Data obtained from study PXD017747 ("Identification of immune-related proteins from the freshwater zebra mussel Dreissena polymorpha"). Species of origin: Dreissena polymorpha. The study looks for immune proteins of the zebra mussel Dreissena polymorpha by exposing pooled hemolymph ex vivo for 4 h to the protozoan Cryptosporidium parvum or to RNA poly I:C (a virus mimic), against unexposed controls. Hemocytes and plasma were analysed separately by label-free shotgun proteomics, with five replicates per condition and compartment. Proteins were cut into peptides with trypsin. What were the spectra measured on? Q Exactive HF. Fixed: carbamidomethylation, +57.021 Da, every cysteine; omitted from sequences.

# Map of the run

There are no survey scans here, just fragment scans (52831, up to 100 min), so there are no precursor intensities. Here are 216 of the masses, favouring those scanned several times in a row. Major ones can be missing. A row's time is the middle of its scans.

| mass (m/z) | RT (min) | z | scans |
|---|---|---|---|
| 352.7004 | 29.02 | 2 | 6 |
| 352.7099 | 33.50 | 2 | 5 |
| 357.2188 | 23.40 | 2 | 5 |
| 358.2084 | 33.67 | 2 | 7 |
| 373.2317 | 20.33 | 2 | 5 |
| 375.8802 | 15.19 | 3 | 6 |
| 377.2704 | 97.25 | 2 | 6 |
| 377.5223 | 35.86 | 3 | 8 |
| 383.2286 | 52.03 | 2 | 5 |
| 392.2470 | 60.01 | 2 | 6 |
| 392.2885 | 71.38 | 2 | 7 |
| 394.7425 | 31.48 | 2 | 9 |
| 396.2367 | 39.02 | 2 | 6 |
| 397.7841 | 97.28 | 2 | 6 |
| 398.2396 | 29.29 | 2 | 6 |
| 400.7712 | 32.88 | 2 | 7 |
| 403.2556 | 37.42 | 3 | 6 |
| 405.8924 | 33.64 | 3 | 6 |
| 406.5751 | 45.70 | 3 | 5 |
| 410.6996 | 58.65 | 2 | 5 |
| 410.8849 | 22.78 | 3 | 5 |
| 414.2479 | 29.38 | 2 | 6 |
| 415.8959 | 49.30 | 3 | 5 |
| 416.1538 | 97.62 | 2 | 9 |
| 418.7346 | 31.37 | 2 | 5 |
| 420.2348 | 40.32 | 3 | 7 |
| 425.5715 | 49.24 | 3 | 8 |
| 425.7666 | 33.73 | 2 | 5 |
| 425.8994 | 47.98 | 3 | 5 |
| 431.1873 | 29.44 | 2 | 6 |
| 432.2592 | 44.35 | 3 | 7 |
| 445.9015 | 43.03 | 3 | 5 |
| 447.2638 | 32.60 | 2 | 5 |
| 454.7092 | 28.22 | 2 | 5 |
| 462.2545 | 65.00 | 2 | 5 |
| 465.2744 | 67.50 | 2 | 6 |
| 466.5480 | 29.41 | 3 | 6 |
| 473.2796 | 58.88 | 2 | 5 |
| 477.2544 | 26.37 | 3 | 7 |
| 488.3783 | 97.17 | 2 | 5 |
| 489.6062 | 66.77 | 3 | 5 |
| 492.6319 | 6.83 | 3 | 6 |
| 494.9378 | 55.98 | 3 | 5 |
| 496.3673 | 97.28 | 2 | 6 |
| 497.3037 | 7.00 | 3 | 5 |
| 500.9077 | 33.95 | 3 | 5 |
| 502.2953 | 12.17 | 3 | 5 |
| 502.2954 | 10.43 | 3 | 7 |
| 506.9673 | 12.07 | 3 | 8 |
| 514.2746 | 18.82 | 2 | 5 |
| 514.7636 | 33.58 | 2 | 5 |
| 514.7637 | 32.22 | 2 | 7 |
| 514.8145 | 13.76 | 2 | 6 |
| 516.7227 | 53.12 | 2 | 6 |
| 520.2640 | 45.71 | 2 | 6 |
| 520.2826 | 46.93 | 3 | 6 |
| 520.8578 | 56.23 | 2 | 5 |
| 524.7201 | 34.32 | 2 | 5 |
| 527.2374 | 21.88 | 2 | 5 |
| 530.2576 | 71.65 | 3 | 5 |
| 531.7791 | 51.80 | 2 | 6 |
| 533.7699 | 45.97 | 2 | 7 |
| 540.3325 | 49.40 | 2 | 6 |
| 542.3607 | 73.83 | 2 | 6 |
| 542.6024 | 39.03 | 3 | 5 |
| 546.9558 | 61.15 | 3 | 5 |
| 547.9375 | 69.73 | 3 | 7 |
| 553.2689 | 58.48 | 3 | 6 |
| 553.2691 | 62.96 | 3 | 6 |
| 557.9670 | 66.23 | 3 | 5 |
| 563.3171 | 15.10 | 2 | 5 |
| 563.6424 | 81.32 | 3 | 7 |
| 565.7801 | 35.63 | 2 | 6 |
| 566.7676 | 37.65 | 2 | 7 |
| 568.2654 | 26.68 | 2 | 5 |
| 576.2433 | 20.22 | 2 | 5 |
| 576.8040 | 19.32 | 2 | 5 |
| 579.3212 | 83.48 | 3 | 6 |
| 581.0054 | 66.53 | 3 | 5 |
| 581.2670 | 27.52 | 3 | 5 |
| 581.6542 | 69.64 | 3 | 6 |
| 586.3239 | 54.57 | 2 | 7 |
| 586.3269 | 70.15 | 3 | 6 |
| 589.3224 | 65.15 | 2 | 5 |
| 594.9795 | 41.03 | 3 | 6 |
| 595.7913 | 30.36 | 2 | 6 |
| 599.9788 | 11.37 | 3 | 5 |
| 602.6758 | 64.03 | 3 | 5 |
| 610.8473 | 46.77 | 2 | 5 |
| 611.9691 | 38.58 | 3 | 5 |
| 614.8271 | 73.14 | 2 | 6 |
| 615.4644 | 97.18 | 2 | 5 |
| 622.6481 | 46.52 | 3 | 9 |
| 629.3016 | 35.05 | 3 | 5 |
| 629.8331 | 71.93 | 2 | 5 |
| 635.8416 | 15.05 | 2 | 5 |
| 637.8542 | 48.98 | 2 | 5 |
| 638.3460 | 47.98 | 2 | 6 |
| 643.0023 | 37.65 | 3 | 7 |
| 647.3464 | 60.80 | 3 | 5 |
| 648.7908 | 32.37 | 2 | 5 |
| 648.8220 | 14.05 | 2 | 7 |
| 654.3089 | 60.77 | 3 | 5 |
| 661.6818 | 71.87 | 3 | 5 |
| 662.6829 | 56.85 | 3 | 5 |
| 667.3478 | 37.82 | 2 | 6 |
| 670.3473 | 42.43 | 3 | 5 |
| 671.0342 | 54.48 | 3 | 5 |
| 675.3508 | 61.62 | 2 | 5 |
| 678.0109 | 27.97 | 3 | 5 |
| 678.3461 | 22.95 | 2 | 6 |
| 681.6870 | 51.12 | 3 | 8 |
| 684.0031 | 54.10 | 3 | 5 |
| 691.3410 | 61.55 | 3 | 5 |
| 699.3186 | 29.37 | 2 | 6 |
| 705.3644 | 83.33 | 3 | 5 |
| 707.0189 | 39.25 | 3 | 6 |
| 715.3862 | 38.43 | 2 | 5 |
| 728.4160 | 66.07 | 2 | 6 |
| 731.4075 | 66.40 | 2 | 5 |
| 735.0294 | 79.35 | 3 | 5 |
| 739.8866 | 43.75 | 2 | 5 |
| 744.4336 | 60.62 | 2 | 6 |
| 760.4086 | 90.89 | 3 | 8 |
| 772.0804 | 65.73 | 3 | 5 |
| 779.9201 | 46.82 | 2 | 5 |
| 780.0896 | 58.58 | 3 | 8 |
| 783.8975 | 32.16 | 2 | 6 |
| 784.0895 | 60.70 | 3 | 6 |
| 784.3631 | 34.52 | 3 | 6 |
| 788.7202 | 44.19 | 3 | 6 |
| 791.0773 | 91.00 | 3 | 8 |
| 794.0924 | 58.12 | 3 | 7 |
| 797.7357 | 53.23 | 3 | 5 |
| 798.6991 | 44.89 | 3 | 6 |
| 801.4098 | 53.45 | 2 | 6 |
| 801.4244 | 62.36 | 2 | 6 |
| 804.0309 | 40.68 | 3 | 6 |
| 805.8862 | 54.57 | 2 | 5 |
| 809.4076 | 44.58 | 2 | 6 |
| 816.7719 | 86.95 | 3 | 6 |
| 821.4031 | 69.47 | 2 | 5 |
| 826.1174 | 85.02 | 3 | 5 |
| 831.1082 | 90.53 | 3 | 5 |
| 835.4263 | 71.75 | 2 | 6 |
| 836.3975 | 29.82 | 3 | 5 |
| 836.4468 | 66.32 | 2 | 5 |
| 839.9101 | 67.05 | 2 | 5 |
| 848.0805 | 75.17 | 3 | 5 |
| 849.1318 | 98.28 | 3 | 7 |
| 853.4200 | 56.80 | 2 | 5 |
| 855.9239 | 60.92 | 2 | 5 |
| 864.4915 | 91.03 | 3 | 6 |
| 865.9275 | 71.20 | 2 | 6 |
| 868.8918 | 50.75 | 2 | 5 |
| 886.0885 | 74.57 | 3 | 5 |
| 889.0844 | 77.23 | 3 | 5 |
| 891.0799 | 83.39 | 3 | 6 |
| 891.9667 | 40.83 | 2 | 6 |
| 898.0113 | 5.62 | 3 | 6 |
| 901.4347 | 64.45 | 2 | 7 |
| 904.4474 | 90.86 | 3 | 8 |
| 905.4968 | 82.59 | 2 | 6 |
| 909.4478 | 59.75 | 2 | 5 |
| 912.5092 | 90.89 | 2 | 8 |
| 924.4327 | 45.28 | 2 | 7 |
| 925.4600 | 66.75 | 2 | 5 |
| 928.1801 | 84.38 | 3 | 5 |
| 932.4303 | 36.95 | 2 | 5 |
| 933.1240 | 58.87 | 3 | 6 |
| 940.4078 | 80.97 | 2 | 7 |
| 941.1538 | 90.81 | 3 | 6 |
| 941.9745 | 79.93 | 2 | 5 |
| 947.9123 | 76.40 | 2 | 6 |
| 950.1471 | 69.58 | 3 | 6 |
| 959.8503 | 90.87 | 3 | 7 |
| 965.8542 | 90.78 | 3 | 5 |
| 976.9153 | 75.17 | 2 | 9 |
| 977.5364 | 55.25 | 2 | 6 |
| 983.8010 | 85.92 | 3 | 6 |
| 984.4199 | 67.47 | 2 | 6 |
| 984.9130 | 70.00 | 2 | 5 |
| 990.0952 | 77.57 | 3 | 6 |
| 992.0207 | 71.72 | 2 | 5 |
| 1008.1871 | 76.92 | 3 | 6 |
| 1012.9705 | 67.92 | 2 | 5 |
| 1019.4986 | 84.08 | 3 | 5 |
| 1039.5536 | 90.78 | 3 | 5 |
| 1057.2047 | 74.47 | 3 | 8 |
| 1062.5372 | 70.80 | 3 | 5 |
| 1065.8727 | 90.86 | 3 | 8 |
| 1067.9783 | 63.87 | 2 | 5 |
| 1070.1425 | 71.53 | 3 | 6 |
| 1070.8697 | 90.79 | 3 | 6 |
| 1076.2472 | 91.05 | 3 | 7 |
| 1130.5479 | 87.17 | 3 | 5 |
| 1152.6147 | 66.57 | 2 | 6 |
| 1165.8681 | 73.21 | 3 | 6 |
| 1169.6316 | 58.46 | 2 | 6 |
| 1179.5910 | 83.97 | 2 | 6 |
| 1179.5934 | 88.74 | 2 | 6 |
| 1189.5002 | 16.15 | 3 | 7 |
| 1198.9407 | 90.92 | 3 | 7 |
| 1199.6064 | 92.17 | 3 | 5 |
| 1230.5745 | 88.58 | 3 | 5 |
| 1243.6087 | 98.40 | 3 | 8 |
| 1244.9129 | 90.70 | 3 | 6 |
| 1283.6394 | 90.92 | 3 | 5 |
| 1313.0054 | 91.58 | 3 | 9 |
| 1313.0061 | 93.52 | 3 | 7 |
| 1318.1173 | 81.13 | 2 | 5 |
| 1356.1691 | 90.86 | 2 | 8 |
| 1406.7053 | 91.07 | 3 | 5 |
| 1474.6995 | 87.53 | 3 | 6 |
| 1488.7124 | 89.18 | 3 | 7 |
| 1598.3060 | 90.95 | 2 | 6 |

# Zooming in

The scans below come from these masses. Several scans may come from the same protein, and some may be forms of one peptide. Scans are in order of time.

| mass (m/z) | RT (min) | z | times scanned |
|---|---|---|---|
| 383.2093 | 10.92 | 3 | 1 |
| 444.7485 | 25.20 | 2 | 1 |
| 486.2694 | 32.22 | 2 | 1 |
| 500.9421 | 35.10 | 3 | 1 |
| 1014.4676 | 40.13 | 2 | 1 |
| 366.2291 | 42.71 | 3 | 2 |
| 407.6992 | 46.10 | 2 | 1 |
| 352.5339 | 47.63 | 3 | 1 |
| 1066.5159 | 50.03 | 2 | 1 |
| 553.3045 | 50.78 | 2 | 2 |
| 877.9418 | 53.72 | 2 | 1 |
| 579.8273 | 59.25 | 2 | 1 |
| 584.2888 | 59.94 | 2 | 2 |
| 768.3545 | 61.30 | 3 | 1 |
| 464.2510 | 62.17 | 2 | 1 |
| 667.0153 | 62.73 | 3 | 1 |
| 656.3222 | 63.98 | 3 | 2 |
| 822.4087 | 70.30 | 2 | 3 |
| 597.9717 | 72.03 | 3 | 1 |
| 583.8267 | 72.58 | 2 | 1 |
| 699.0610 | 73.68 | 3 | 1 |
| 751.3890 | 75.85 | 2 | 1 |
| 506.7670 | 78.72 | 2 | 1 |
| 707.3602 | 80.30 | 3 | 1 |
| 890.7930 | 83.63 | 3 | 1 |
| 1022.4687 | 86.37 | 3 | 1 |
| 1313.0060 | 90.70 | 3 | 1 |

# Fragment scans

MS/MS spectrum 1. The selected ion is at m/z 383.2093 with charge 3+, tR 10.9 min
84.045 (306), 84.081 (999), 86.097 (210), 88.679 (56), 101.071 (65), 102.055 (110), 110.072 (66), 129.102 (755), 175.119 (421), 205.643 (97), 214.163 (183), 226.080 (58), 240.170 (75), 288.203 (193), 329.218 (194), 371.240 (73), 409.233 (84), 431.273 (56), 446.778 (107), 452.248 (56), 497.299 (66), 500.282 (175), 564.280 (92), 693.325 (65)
Assigned peaks: 175.119 is y1 +R, 288.203 is y2 +L, 564.280 is y4 +EM[Oxidation], 693.325 is y5 +E, 129.102 is b2²⁺ +KK, 371.240 is y3-CH4SO, 500.282 is y4-CH4SO, 240.170 is b2-NH3, 84.045 is immonium E-H2O, 84.081 is immonium K-NH3, 86.097 is immonium L/I, 102.055 is immonium E
Candidate peptides:
1) KKTPEEM[Oxidation]LR | 0.99
Protein: Charged multivesicular body protein 2a (DPMN_034033, A0A9D4RLJ9)

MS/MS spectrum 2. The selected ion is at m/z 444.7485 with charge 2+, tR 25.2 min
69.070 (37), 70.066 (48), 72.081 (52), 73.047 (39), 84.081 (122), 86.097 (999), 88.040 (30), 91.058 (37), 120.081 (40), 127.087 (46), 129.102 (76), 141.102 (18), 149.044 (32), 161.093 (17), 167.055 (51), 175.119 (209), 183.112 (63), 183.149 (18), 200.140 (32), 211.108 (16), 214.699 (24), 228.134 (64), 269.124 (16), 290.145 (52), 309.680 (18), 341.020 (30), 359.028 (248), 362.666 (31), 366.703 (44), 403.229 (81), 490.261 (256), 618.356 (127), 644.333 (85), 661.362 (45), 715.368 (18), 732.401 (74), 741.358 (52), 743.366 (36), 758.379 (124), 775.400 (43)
Assigned peaks: 175.119 is y1 +R, 290.145 is y2 +D, 403.229 is y3 +L, 775.400 is y6 +SER, 758.379 is y6-NH3, 183.112 is b2-H2O, 86.097 is immonium L/I, 88.040 is immonium D
Candidate peptides:
1) ISERLDR | 0.60
2) another sequence or form | 0.40

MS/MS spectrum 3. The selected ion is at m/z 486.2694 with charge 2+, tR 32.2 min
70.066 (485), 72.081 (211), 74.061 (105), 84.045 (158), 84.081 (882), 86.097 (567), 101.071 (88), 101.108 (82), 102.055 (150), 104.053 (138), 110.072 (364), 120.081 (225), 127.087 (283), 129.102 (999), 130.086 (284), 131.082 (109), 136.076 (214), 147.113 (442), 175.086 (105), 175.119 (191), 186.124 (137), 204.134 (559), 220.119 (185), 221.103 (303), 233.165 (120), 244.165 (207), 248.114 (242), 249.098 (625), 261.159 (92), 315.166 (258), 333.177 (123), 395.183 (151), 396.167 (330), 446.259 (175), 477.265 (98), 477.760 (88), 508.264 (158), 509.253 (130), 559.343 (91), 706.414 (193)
Assigned peaks: 147.113 is y1 +K, 204.134 is y2 +G, 333.177 is y3 +E, 446.259 is y4 +L, 559.343 is y5 +I, 706.414 is y6 +F, 129.102 is y1-H2O, 130.086 is y1-NH3, 186.124 is y2-H2O, 315.166 is y3-H2O, 248.114 is b2-H2O, 249.098 is b2-NH3, 395.183 is b3-H2O, 396.167 is b3-NH3, 508.264 is b4-H2O, 509.253 is b4-NH3, 101.071 is a1, 477.265 is parent-H2O²⁺, 477.760 is parent-NH3²⁺, 233.165 is FI-CO internal, 261.159 is FI internal, 84.045 is immonium E-H2O, 84.081 is immonium K-NH3, 86.097 is immonium L/I, 101.108 is immonium K, 102.055 is immonium E, 110.072 is immonium H, 120.081 is immonium F
Candidate peptides:
1) QHFILEGK | 0.99
Protein: Serine/threonine-protein phosphatase (DPMN_027203, A0A9D4LSF6)

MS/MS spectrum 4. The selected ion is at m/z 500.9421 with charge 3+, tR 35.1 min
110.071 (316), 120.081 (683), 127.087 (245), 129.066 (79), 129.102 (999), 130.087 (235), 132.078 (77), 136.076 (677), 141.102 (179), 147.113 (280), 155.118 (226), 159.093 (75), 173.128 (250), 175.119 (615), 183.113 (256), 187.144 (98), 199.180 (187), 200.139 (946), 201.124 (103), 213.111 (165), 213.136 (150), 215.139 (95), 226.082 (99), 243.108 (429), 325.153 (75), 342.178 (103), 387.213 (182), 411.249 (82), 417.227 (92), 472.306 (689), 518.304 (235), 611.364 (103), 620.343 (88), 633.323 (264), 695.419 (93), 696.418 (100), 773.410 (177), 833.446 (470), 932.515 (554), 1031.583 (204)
Assigned peaks: 175.119 is y1 +R, 518.304 is y4 +KNT, 833.446 is y7 +SID, 417.227 is y7²⁺, 932.515 is y8 +V, 1031.583 is y9 +V, 342.178 is b3 +NIN, 325.153 is b3-NH3, 200.139 is a2
Candidate peptides:
1) NINQVVSIDKNTR | 0.99
Protein: Uncharacterized protein (DPMN_171224, A0A9D4E016)

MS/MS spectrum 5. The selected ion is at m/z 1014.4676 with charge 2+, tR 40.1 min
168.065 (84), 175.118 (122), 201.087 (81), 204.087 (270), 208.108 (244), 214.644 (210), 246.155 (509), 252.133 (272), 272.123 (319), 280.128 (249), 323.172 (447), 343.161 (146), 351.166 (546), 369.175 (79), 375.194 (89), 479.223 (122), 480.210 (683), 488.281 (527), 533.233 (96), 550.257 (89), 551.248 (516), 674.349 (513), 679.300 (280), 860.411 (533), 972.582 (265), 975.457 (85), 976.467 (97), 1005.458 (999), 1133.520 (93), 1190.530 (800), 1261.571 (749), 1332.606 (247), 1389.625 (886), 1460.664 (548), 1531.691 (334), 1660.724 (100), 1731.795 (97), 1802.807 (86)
Assigned peaks: 175.118 is y1 +R, 246.155 is y2 +A, 375.194 is y3 +E, 488.281 is y4 +L, 674.349 is y6 +AD, 860.411 is y8 +AD, 975.457 is y9 +D, 1133.520 is y11 +GT, 1190.530 is y12 +G, 1261.571 is y13 +A, 1332.606 is y14 +A, 1389.625 is y15 +G, 1460.664 is y16 +A, 1531.691 is y17 +A, 1660.724 is y18 +E, 1731.795 is y19 +A, 1802.807 is y20 +A, 208.108 is b2-H2O, 280.128 is b3-NH3, 351.166 is b4-NH3, 479.223 is b5-H2O, 480.210 is b5-NH3, 550.257 is b6-H2O, 551.248 is b6-NH3, 679.300 is b8-NH3, 1005.458 is parent-H2O²⁺, 201.087 is AE internal, 272.123 is AAE internal, 343.161 is AAEA internal, 369.175 is PAAE internal, 976.467 is y9 13C
Candidate peptides:
1) QPAAEAAGAAGGTDADADLEAR | 0.99
Protein: Charged multivesicular body protein 2a (DPMN_034033, A0A9D4RLJ9)

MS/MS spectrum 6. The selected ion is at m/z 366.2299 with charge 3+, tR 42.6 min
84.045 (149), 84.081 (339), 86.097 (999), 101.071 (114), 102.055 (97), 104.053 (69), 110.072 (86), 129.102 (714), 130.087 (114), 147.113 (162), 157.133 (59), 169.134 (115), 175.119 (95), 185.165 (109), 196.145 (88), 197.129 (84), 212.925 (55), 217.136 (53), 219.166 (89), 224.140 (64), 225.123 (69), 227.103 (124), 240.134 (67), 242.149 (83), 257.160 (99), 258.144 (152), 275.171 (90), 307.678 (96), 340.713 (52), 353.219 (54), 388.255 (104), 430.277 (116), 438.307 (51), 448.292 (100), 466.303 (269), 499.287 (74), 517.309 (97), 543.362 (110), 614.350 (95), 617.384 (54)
Assigned peaks: 147.113 is y1 +K, 275.171 is y2 +Q, 388.255 is y3 +I, 614.350 is y5 +PE, 307.678 is y5²⁺, 242.149 is b2 +QL, 129.102 is y1-H2O, 130.087 is y1-NH3, 257.160 is y2-H2O, 258.144 is y2-NH3, 499.287 is y4-H2O, 224.140 is b2-H2O, 225.123 is b2-NH3, 353.219 is b3-NH3, 466.303 is b4-NH3, 101.071 is a1, 227.103 is PE internal, 84.045 is immonium E-H2O, 84.081 is immonium K-NH3, 86.097 is immonium L/I, 102.055 is immonium E
Candidate peptides:
1) QLKLPEIQK | 0.99
Protein: Charged multivesicular body protein 2a (DPMN_034033, A0A9D4RLJ9)

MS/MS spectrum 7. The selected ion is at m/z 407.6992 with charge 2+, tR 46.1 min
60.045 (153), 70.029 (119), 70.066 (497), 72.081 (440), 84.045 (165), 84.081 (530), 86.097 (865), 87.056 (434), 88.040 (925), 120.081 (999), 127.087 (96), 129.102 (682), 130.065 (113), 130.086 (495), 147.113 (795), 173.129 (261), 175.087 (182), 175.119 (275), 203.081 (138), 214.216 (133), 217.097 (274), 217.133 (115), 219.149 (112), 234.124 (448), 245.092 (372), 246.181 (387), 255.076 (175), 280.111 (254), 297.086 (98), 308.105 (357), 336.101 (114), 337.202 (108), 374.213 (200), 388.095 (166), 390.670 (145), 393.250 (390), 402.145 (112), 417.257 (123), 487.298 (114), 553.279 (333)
Assigned peaks: nothing assigned
Candidate peptides: unassigned

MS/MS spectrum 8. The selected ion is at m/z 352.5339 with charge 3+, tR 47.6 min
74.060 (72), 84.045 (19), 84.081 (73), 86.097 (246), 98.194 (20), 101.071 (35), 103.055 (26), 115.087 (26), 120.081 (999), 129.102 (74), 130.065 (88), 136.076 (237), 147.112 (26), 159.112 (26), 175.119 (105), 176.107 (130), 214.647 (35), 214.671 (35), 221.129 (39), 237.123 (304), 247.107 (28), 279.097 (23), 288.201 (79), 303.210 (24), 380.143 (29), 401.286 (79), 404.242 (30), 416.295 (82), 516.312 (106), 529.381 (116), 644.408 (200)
Assigned peaks: 147.112 is y1 +K, 74.060 is y1²⁺, 303.210 is y2 +R, 416.295 is y3 +L, 529.381 is y4 +L, 644.408 is y5 +D, 404.242 is y6²⁺ +Y, 129.102 is y1-H2O, 221.129 is a2, 279.097 is YD internal, 380.143 is TYD internal, 84.081 is immonium K-NH3, 86.097 is immonium L/I, 120.081 is immonium F, 136.076 is immonium Y
Candidate peptides:
1) FTYDLLRK | 0.99
Protein: Uncharacterized protein (DPMN_041603, A0A9D4HW75)

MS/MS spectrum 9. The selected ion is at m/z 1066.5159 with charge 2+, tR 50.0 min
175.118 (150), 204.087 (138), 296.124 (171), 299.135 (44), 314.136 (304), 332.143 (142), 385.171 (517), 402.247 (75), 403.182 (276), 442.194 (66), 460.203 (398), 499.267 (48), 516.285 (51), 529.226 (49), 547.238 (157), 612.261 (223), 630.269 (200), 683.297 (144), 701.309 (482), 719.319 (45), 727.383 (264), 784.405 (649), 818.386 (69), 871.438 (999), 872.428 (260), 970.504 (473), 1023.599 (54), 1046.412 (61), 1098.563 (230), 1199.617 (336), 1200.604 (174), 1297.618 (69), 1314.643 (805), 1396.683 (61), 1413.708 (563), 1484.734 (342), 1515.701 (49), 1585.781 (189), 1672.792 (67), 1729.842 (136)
Assigned peaks: 175.118 is y1 +R, 402.247 is y4 +GGI, 516.285 is y5 +N, 727.383 is y7 +PN, 784.405 is y8 +G, 871.438 is y9 +S, 970.504 is y10 +V, 1098.563 is y11 +Q, 1199.617 is y12 +T, 1314.643 is y13 +D, 1413.708 is y14 +V, 1484.734 is y15 +A, 1585.781 is y16 +T, 1729.842 is y18 +GS, 332.143 is b3 +[Acetyl]-TST, 403.182 is b4 +A, 460.203 is b5 +G, 547.238 is b6 +S, 719.319 is b8 +TA, 818.386 is b9 +V, 499.267 is y5-NH3, 1297.618 is y13-NH3, 1396.683 is y14-NH3, 314.136 is b3-H2O, 385.171 is b4-H2O, 442.194 is b5-H2O, 529.226 is b6-H2O, 630.269 is b7-H2O, 701.309 is b8-H2O
Candidate peptides:
1) [Acetyl]-TSTAGSTAVDTQVSGPNNGGIR | 0.99
Protein: Sodium/potassium-transporting ATPase subunit beta (DPMN_140854, A0A9D4G8I1)

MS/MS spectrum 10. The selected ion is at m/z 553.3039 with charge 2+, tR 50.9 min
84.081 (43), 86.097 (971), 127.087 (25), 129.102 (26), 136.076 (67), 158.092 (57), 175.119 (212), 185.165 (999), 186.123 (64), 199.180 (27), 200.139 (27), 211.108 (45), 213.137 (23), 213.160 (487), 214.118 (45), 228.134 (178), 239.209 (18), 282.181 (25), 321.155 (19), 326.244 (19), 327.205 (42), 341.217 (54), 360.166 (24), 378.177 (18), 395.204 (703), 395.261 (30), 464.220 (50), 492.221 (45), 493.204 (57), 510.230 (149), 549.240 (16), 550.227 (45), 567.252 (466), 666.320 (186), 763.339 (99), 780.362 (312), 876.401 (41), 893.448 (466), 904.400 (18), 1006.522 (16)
Assigned peaks: 175.119 is y1 +R, 780.362 is y6, 893.448 is y7 +L, 1006.522 is y8 +L, 213.160 is b2 +VL, 326.244 is b3 +L, 158.092 is y1-NH3, 763.339 is y6-NH3, 185.165 is a2, 86.097 is immonium L/I
Candidate peptides:
1) VLLQNFDTR | 0.55
2) another sequence or form | 0.45
Protein: Uncharacterized protein (DPMN_065827, A0A9D4BJY7), if the peptide is right

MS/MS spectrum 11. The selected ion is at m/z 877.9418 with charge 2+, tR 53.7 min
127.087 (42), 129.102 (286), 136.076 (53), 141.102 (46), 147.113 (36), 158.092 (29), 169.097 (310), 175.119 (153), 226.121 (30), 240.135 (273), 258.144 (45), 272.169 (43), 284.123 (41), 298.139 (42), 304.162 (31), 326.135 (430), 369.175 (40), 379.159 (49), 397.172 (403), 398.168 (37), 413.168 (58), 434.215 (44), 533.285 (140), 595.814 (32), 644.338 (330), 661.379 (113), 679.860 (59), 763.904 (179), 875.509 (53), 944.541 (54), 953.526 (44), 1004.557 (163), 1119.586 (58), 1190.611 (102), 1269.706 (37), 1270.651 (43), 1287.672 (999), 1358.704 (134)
Assigned peaks: 175.119 is y1 +R, 434.215 is y3 +VC, 533.285 is y4 +V, 661.379 is y5 +K, 875.509 is y7 +TI, 1004.557 is y8 +E, 1119.586 is y9 +D, 1190.611 is y10 +A, 595.814 is y10²⁺, 1287.672 is y11 +P, 644.338 is y11²⁺, 1358.704 is y12 +A, 679.860 is y12²⁺, 763.904 is y14²⁺ +PA, 326.135 is b3 +[Acetyl]-GEP, 397.172 is b4 +A, 158.092 is y1-NH3, 1270.651 is y11-NH3, 379.159 is b4-H2O, 298.139 is a3, 369.175 is a4, 141.102 is PA-CO internal, 169.097 is PA internal, 240.135 is PAA internal, 284.123 is PAD internal, 413.168 is PADE internal
Candidate peptides:
1) [Acetyl]-GEPAAPADETIKVVCR | 0.99
Protein: Kinesin-like protein (DPMN_149554, A0A9D4FG70)

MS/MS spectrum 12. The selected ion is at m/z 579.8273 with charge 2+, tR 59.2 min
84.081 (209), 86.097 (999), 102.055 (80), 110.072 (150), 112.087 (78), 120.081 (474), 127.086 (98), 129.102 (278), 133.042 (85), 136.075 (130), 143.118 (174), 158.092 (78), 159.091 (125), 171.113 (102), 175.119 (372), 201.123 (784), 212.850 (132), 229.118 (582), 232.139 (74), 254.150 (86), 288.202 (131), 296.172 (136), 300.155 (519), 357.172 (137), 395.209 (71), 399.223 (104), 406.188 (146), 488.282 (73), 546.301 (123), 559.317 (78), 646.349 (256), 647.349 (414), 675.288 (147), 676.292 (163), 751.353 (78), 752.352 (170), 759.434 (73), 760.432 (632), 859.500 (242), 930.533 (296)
Assigned peaks: 175.119 is y1 +R, 232.139 is y2 +G, 546.301 is y5 +NTV, 647.349 is y6 +T, 760.432 is y7 +L, 859.500 is y8 +V, 930.533 is y9 +A, 229.118 is b2 +DI, 300.155 is b3 +A, 399.223 is b4 +V, 158.092 is y1-NH3, 201.123 is a2, 143.118 is AV-CO internal, 171.113 is AV internal, 86.097 is immonium L/I, 112.087 is immonium R-NH3
Candidate peptides:
1) DIAVLTNTVGR | 0.99
Protein: Uncharacterized protein (DPMN_035792, A0A9D4MBB1)

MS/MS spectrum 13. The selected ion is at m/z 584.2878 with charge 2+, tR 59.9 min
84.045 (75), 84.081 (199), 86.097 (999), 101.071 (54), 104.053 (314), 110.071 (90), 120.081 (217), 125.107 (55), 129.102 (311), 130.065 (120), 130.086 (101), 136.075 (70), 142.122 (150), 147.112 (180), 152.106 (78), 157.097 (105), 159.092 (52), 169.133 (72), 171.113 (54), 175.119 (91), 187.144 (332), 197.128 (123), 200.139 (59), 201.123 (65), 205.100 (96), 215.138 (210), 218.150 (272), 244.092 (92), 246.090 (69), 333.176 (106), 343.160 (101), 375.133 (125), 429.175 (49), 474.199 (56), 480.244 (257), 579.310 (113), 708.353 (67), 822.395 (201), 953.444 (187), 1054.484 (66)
Assigned peaks: 147.112 is y1 +K, 218.150 is y2 +A, 333.176 is y3 +D, 480.244 is y4 +F, 579.310 is y5 +V, 708.353 is y6 +E, 822.395 is y7 +N, 953.444 is y8 +M, 1054.484 is y9 +T, 215.138 is b2 +LT, 129.102 is y1-H2O, 130.086 is y1-NH3, 200.139 is y2-H2O, 201.123 is y2-NH3, 197.128 is b2-H2O, 187.144 is a2, 244.092 is NE internal, 246.090 is MN internal, 343.160 is NEV internal, 375.133 is MNE internal, 474.199 is MNEV internal, 84.045 is immonium E-H2O, 84.081 is immonium K-NH3, 86.097 is immonium L/I, 104.053 is immonium M, 120.081 is immonium F
Candidate peptides:
1) LTMNEVFDAK | 0.99
Protein: Serine/threonine-protein phosphatase (DPMN_027203, A0A9D4LSF6)

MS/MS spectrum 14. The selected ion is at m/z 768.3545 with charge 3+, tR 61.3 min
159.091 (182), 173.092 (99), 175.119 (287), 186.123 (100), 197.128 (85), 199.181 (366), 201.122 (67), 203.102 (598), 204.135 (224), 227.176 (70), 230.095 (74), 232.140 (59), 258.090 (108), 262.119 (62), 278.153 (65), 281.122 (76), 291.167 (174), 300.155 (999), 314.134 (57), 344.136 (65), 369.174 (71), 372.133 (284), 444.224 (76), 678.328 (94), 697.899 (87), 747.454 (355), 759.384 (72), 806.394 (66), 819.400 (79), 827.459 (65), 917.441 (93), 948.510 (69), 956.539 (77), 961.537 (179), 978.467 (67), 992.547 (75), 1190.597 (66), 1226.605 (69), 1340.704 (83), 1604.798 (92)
Assigned peaks: nothing assigned
Candidate peptides: none found

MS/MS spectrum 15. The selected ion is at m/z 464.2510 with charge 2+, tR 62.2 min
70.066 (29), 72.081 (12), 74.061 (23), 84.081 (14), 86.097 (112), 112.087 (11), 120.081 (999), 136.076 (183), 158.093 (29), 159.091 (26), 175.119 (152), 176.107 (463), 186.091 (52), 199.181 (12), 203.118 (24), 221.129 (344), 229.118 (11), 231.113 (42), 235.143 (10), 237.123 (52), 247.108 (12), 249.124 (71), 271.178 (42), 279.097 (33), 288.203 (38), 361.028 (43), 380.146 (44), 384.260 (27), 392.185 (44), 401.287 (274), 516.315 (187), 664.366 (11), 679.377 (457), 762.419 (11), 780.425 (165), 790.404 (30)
Against scan 8, the neutral mass is about 128.09 Da lighter. Shifted by that mass: that scan's y2 to 175.119 (y1 here), y3 to 288.203 (y2 here), y4 to 401.287 (y3 here), y5 to 516.315 (y4 here).
Assigned peaks: 175.119 is y1 +R, 288.203 is y2 +L, 401.287 is y3 +L, 516.315 is y4 +D, 679.377 is y5 +Y, 780.425 is y6 +T, 249.124 is b2 +FT, 158.093 is y1-NH3, 271.178 is y2-NH3, 384.260 is y3-NH3, 762.419 is y6-H2O, 231.113 is b2-H2O, 221.129 is a2, 229.118 is DL internal, 279.097 is YD internal, 380.146 is TYD internal, 392.185 is YDL internal, 74.061 is immonium T, 86.097 is immonium L/I, 112.087 is immonium R-NH3, 120.081 is immonium F, 136.076 is immonium Y
Candidate peptides:
1) FTYDLLR | 0.99
Protein: Uncharacterized protein (DPMN_041603, A0A9D4HW75)

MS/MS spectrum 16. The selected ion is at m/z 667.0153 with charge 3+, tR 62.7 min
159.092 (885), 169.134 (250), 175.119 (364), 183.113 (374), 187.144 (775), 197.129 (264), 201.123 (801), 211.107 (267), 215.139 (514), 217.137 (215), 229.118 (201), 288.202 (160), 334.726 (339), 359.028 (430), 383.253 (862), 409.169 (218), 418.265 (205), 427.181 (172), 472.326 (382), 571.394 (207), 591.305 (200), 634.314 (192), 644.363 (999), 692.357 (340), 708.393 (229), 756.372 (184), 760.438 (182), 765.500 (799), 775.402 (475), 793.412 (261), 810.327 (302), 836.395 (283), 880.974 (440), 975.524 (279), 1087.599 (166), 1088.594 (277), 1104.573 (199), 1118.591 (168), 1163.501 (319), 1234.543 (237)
Assigned peaks: 175.119 is y1 +R, 288.202 is y2 +I, 472.326 is y4 +LA, 571.394 is y5 +V, 334.726 is y6²⁺ +P, 765.500 is y7 +P, 383.253 is y7²⁺, 215.139 is b2 +IT, 756.372 is b6, 1163.501 is b9 +YED, 1234.543 is b10 +A, 197.129 is b2-H2O, 187.144 is a2
Candidate peptides:
1) ITQFHEYEDAPPVLAIR | 0.99
Protein: dipeptidase E (DPMN_193428, A0A9D4B5M2)

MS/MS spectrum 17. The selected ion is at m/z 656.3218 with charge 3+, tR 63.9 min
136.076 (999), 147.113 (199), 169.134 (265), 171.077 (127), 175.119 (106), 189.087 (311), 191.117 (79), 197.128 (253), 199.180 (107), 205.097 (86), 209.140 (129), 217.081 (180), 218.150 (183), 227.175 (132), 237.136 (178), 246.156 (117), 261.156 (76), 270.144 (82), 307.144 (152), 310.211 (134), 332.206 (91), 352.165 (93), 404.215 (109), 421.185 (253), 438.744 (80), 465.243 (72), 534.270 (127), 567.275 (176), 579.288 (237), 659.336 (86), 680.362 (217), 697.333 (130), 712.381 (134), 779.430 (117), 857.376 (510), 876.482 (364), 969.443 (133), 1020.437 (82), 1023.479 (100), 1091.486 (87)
Assigned peaks: 147.113 is y1 +K, 218.150 is y2 +A, 404.215 is y4 +AD, 567.275 is y5 +Y, 680.362 is y6 +L, 779.430 is y7 +V, 876.482 is y8 +P, 438.744 is y8²⁺, 237.136 is b2 +HV, 465.243 is b4 +LD, 579.288 is b5 +N, 857.376 is b7 +YD, 1020.437 is b8 +Y, 1091.486 is b9 +A, 332.206 is b3-H2O, 209.140 is a2, 169.134 is PV-CO internal, 197.128 is PV internal, 310.211 is PVL internal, 659.336 is PVLYAD internal, 136.076 is immonium Y
Candidate peptides:
1) HVLDNYDYAPVLYADAK | 0.99
Protein: Uncharacterized protein (DPMN_041603, A0A9D4HW75)

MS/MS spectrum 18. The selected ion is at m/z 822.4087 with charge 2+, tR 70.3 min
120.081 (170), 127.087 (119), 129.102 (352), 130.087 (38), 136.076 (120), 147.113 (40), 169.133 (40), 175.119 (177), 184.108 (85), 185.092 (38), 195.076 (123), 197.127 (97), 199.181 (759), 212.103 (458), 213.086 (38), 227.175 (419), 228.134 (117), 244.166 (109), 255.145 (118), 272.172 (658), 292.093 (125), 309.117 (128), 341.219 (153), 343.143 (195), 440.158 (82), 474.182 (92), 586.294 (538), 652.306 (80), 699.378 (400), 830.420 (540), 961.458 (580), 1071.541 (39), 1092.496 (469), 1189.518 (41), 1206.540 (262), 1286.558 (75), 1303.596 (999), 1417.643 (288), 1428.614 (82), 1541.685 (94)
Assigned peaks: 175.119 is y1 +R, 272.172 is y2 +P, 586.294 is y5 +GQE, 699.378 is y6 +L, 830.420 is y7 +M, 961.458 is y8 +M, 1092.496 is y9 +M, 1206.540 is y10 +N, 1303.596 is y11 +P, 652.306 is y11²⁺, 1417.643 is y12 +N, 227.175 is b2 +LI, 341.219 is b3 +N, 255.145 is y2-NH3, 1189.518 is y10-NH3, 1286.558 is y11-NH3, 199.181 is a2, 184.108 is NP-CO internal, 212.103 is NP internal, 228.134 is IN internal, 343.143 is PNM internal, 474.182 is PNMM internal
Candidate peptides:
1) LINPNMMMLGQEPR | 0.99
Protein: MPN domain-containing protein (DPMN_072642, A0A9D4BXN7)

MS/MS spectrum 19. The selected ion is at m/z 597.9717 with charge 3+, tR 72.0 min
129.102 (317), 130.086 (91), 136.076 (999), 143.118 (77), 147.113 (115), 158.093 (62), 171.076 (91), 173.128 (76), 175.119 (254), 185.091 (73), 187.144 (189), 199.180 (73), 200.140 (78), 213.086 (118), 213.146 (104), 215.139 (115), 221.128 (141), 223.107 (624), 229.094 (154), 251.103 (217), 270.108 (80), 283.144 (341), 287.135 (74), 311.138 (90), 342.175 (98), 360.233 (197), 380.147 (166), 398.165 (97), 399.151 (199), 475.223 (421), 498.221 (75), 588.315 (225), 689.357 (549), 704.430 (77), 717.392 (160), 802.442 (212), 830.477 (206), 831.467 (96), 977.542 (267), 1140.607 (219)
Assigned peaks: 175.119 is y1 +R, 360.233 is y3 +KG, 717.392 is y6 +ELD, 830.477 is y7 +L, 977.542 is y8 +F, 1140.607 is y9 +Y, 311.138 is b2 +FY, 158.093 is y1-NH3, 283.144 is a2, 342.175 is NNL internal, 136.076 is immonium Y
Candidate peptides:
1) FYNNLYFLELDKGR | 0.95
Protein: Kelch domain containing 4 (DPMN_070621, A0A9D4BP30)

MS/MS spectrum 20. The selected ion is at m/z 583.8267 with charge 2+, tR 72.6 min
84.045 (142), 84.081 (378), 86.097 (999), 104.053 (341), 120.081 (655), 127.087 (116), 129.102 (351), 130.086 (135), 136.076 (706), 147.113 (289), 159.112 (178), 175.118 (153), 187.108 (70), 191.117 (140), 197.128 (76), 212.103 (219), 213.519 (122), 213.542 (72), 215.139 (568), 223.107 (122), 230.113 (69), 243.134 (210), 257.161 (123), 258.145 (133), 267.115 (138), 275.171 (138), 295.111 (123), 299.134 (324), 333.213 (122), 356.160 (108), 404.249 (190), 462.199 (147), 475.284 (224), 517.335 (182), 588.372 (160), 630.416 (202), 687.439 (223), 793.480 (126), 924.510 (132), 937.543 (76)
Assigned peaks: 147.113 is y1 +K, 333.213 is y3 +SV, 404.249 is y4 +A, 517.335 is y5 +I, 630.416 is y6 +I, 793.480 is y7 +Y, 243.134 is b2 +EL, 129.102 is y1-H2O, 130.086 is y1-NH3, 356.160 is b3-H2O, 215.139 is a2, 159.112 is SV-CO internal, 187.108 is SV internal, 258.145 is ASV internal, 267.115 is MY-CO internal, 295.111 is MY internal, 84.045 is immonium E-H2O, 84.081 is immonium K-NH3, 86.097 is immonium L/I, 104.053 is immonium M, 136.076 is immonium Y
Candidate peptides:
1) ELMYIIASVK | 0.99
Protein: Uncharacterized protein (DPMN_034455, A0A9D4RM43)

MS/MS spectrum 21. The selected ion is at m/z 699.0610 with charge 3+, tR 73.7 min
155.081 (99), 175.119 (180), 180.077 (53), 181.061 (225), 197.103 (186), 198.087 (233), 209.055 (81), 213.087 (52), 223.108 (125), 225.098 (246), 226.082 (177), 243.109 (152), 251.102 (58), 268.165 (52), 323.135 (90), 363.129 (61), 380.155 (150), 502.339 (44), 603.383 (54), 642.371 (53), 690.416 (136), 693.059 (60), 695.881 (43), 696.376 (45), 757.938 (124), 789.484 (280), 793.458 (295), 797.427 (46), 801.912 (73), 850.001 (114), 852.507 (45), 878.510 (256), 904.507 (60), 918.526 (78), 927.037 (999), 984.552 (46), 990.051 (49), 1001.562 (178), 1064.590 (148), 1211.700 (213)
Assigned peaks: 175.119 is y1 +R, 502.339 is y4 +TLI, 603.383 is y5 +T, 690.416 is y6 +S, 789.484 is y7 +V, 904.507 is y8 +D, 1001.562 is y9 +P, 1211.700 is y11 +PL, 757.938 is y13²⁺ +FR, 793.458 is y14²⁺ +A, 850.001 is y15²⁺ +L, 878.510 is y16²⁺ +G, 927.037 is y17²⁺ +P, 243.109 is b2 +QN, 797.427 is b15²⁺, 918.526 is y17-NH3²⁺, 225.098 is b2-H2O, 226.082 is b2-NH3, 323.135 is b3-NH3, 380.155 is b4-NH3, 693.059 is parent-H2O³⁺, 155.081 is PG internal, 213.087 is PD internal, 268.165 is PGL internal, 642.371 is PGLAFR internal
Candidate peptides:
1) QNPGLAFRPLPDVSTTLIR | 0.99
Protein: Sodium/potassium-transporting ATPase subunit beta (DPMN_140854, A0A9D4G8I1)

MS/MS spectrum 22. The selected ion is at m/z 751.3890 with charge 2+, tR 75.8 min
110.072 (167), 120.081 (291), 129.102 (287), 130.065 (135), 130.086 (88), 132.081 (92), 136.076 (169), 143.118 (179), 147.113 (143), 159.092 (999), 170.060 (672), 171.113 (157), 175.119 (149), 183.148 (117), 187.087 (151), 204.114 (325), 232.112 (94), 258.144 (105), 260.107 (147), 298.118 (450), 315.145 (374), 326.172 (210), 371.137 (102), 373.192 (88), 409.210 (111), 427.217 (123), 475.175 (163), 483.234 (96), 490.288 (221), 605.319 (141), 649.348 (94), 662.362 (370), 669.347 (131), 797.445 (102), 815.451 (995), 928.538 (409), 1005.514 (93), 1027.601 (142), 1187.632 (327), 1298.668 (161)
Assigned peaks: 147.113 is y1 +K, 490.288 is y4 +TLE, 605.319 is y5 +D, 815.451 is y7 +PL, 928.538 is y8 +L, 1027.601 is y9 +V, 1187.632 is y10 +C, 315.145 is b2 +WQ, 475.175 is b3 +C, 129.102 is y1-H2O, 130.086 is y1-NH3, 258.144 is y2-H2O, 797.445 is y7-H2O, 1298.668 is y11-NH3, 649.348 is y11-H2O²⁺, 298.118 is b2-NH3, 232.112 is CV-CO internal, 260.107 is CV internal, 326.172 is PLD internal, 373.192 is CVL internal, 427.217 is PLDT internal, 669.347 is PLDTLE internal, 159.092 is immonium W
Candidate peptides:
1) WQCVLPLDTLEK | 0.99
Protein: Uncharacterized protein (DPMN_035792, A0A9D4MBB1)

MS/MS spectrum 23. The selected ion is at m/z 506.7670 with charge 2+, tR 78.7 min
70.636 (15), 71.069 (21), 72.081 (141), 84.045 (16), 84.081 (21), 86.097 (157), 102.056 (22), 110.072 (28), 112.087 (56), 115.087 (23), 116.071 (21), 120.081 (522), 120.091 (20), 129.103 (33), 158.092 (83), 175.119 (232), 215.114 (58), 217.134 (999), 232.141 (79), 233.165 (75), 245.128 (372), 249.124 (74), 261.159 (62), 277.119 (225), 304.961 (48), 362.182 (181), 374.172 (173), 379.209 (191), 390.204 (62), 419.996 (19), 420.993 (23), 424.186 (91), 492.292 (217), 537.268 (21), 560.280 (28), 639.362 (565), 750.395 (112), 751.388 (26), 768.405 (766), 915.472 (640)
Assigned peaks: 175.119 is y1 +R, 232.141 is y2 +G, 379.209 is y3 +F, 492.292 is y4 +L, 639.362 is y5 +F, 768.405 is y6 +E, 915.472 is y7 +F, 245.128 is b2 +PF, 374.172 is b3 +E, 158.092 is y1-NH3, 215.114 is y2-NH3, 362.182 is y3-NH3, 750.395 is y6-H2O, 217.134 is a2, 233.165 is FL-CO internal, 249.124 is FE-CO internal, 261.159 is FL internal, 277.119 is FE internal, 390.204 is EFL internal, 424.186 is FEF internal, 537.268 is FEFL internal, 84.045 is immonium E-H2O, 86.097 is immonium L/I, 102.056 is immonium E, 112.087 is immonium R-NH3, 120.081 is immonium F
Candidate peptides:
1) PFEFLFGR | 0.99
Protein: Charged multivesicular body protein 2a (DPMN_034033, A0A9D4RLJ9)

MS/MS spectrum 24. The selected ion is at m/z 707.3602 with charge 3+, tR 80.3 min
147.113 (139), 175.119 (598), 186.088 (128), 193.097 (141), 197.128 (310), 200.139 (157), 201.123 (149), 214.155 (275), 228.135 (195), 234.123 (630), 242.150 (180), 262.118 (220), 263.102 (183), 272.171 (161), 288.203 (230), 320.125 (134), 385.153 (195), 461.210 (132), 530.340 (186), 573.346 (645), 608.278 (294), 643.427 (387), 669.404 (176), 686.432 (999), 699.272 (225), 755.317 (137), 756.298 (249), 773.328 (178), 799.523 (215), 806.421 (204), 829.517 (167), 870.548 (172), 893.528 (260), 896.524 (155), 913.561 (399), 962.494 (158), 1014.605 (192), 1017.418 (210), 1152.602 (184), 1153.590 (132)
Assigned peaks: 175.119 is y1 +R, 288.203 is y2 +L, 573.346 is y4 +NK[Carbamyl], 686.432 is y5 +L, 799.523 is y6 +I, 913.561 is y7 +N, 1014.605 is y8 +T, 242.150 is b2 +QL, 773.328 is b7, 669.404 is y5-NH3, 896.524 is y7-NH3, 385.153 is b3-NH3, 699.272 is b6-NH3, 755.317 is b7-H2O, 756.298 is b7-NH3, 1017.418 is b9-H2O, 214.155 is a2, 186.088 is NA internal, 200.139 is NI-CO internal, 228.135 is NI internal, 263.102 is FD internal, 320.125 is GFD internal
Candidate peptides:
1) QLCENAGFDATNILNK[Carbamyl]LR | 0.90
Protein: TCP-1-eta (DPMN_098691, A0A9D4R5Q7)

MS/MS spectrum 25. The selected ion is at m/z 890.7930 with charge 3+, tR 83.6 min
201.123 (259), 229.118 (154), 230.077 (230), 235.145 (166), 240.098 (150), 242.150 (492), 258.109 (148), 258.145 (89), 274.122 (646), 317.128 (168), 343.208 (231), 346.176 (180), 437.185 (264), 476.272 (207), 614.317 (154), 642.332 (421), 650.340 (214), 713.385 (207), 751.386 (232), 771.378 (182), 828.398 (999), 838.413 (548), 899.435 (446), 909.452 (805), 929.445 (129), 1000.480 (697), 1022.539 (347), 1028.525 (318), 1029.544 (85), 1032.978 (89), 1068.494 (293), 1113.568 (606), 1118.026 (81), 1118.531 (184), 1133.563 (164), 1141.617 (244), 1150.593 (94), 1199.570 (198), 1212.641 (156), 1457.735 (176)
Assigned peaks: 343.208 is y3 +PAR, 642.332 is y6 +GQN, 771.378 is y7 +E, 828.398 is y8 +G, 899.435 is y9 +A, 1000.480 is y10 +T, 1113.568 is y11 +L, 1212.641 is y12 +V, 614.317 is b7, 713.385 is b8 +V, 1028.525 is b11 +SEV, 1141.617 is b12 +I, 1457.735 is b15 +MGQ, 201.123 is EV-CO internal, 229.118 is EV internal, 240.098 is AGE-H2O internal, 258.109 is AGE internal, 317.128 is MGQ internal
Candidate peptides:
1) TGLGGEVVSEVIMGQVLTAGEGQNPAR isolated at M+1 | 0.99
Protein: Acetyl-CoA acetyltransferase (DPMN_042379, A0A9D4HYQ9)

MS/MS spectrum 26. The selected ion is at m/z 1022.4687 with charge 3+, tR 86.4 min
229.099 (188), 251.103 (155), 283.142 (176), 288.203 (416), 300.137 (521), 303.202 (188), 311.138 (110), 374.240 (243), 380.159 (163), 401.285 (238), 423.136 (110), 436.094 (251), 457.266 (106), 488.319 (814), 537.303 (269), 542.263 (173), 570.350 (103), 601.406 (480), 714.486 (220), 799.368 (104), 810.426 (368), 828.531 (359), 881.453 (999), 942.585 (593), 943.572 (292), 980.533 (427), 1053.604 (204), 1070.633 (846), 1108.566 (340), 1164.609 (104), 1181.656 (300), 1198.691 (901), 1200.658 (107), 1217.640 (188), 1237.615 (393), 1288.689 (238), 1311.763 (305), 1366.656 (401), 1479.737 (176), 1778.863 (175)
Assigned peaks: 288.203 is y2 +IR, 401.285 is y3 +I, 488.319 is y4 +S, 601.406 is y5 +L, 714.486 is y6 +L, 828.531 is y7 +N, 1070.633 is y9 +QN, 1198.691 is y10 +Q, 1311.763 is y11 +L, 1053.604 is y9-NH3, 1181.656 is y10-NH3, 251.103 is SY internal, 283.142 is YF-CO internal, 311.138 is YF internal, 423.136 is CDF internal, 436.094 is CCD internal
Candidate peptides:
1) GCSYFYSYAACCDFLQQNNLLSIIR isolated at M+2 | 0.90
Protein: Serine/threonine-protein phosphatase (DPMN_027203, A0A9D4LSF6)

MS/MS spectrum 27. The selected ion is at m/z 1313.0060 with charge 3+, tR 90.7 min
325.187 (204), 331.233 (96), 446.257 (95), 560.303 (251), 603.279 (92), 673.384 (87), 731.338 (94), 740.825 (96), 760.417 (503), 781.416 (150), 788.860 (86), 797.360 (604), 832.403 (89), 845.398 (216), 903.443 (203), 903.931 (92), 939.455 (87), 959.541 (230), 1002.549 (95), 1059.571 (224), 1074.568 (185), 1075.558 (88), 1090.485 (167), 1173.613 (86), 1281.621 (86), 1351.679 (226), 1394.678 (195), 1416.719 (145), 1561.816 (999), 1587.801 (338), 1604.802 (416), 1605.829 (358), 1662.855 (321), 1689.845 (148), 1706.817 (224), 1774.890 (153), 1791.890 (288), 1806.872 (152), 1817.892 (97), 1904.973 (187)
Assigned peaks: nothing assigned
Candidate peptides: none found

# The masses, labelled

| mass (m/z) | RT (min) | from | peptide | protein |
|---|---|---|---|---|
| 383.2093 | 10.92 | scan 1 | KKTPEEM[Oxidation]LR | Charged multivesicular body protein 2a (A0A9D4RLJ9) |
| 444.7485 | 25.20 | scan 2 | ISERLDR (uncertain) | - |
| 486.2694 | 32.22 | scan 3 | QHFILEGK | Serine/threonine-protein phosphatase (A0A9D4LSF6) |
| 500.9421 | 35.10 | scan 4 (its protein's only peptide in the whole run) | NINQVVSIDKNTR | Uncharacterized protein (A0A9D4E016) (rests on one peptide) |
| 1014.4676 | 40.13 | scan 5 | QPAAEAAGAAGGTDADADLEAR | Charged multivesicular body protein 2a (A0A9D4RLJ9) |
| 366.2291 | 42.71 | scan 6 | QLKLPEIQK | Charged multivesicular body protein 2a (A0A9D4RLJ9) |
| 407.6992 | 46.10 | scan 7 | unknown | - |
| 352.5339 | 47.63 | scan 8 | FTYDLLRK | Uncharacterized protein (A0A9D4HW75) |
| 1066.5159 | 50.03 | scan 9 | [Acetyl]-TSTAGSTAVDTQVSGPNNGGIR | Sodium/potassium-transporting ATPase subunit beta (A0A9D4G8I1) |
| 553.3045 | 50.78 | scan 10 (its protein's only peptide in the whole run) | VLLQNFDTR (uncertain) | Uncharacterized protein (A0A9D4BJY7), if the peptide is right (rests on one peptide) |
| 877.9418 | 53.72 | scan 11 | [Acetyl]-GEPAAPADETIKVVCR | Kinesin-like protein (A0A9D4FG70) |
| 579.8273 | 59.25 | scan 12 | DIAVLTNTVGR | Uncharacterized protein (A0A9D4MBB1) |
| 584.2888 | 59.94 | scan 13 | LTMNEVFDAK | Serine/threonine-protein phosphatase (A0A9D4LSF6) |
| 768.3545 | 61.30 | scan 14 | unknown | - |
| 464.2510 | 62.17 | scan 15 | FTYDLLR | Uncharacterized protein (A0A9D4HW75) |
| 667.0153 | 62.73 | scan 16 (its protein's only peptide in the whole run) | ITQFHEYEDAPPVLAIR | dipeptidase E (A0A9D4B5M2) (rests on one peptide) |
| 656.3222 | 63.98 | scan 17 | HVLDNYDYAPVLYADAK | Uncharacterized protein (A0A9D4HW75) |
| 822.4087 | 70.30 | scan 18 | LINPNMMMLGQEPR | MPN domain-containing protein (A0A9D4BXN7) |
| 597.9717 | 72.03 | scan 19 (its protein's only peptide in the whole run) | FYNNLYFLELDKGR | Kelch domain containing 4 (A0A9D4BP30) (rests on one peptide) |
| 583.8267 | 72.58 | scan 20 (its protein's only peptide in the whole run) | ELMYIIASVK | Uncharacterized protein (A0A9D4RM43) (rests on one peptide) |
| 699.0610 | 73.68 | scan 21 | QNPGLAFRPLPDVSTTLIR | Sodium/potassium-transporting ATPase subunit beta (A0A9D4G8I1) |
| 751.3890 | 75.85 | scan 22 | WQCVLPLDTLEK | Uncharacterized protein (A0A9D4MBB1) |
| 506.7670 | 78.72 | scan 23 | PFEFLFGR | Charged multivesicular body protein 2a (A0A9D4RLJ9) |
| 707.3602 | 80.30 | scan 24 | QLCENAGFDATNILNK[Carbamyl]LR | TCP-1-eta (A0A9D4R5Q7) |
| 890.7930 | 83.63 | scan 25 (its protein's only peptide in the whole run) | TGLGGEVVSEVIMGQVLTAGEGQNPAR isolated at M+1 | Acetyl-CoA acetyltransferase (A0A9D4HYQ9) (rests on one peptide) |
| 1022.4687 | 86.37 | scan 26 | GCSYFYSYAACCDFLQQNNLLSIIR isolated at M+2 | Serine/threonine-protein phosphatase (A0A9D4LSF6) |
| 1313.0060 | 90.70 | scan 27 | unknown | - |

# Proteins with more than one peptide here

- Scans 1, 5, 6 and 23: 4 peptides of Charged multivesicular body protein 2a (DPMN_034033, A0A9D4RLJ9). These scans cover residues 2-18, 118-126 and 199-220 of its 279 residues.
- Scans 3, 13 and 26: 3 peptides of Serine/threonine-protein phosphatase (DPMN_027203, A0A9D4LSF6). These scans cover residues 26-35, 45-52 and 252-276 of its 383 residues.
- Scans 8, 15 and 17: 3 peptides of Uncharacterized protein (DPMN_041603, A0A9D4HW75). These scans cover residues 119-126 and 195-211 of its 237 residues.
- Scans 9 and 21: 2 peptides of Sodium/potassium-transporting ATPase subunit beta (DPMN_140854, A0A9D4G8I1). These scans cover residues 2-23 and 94-112 of its 319 residues.
- Scans 12 and 22: 2 peptides of Uncharacterized protein (DPMN_035792, A0A9D4MBB1). These scans cover residues 44-54 and 69-80 of its 224 residues.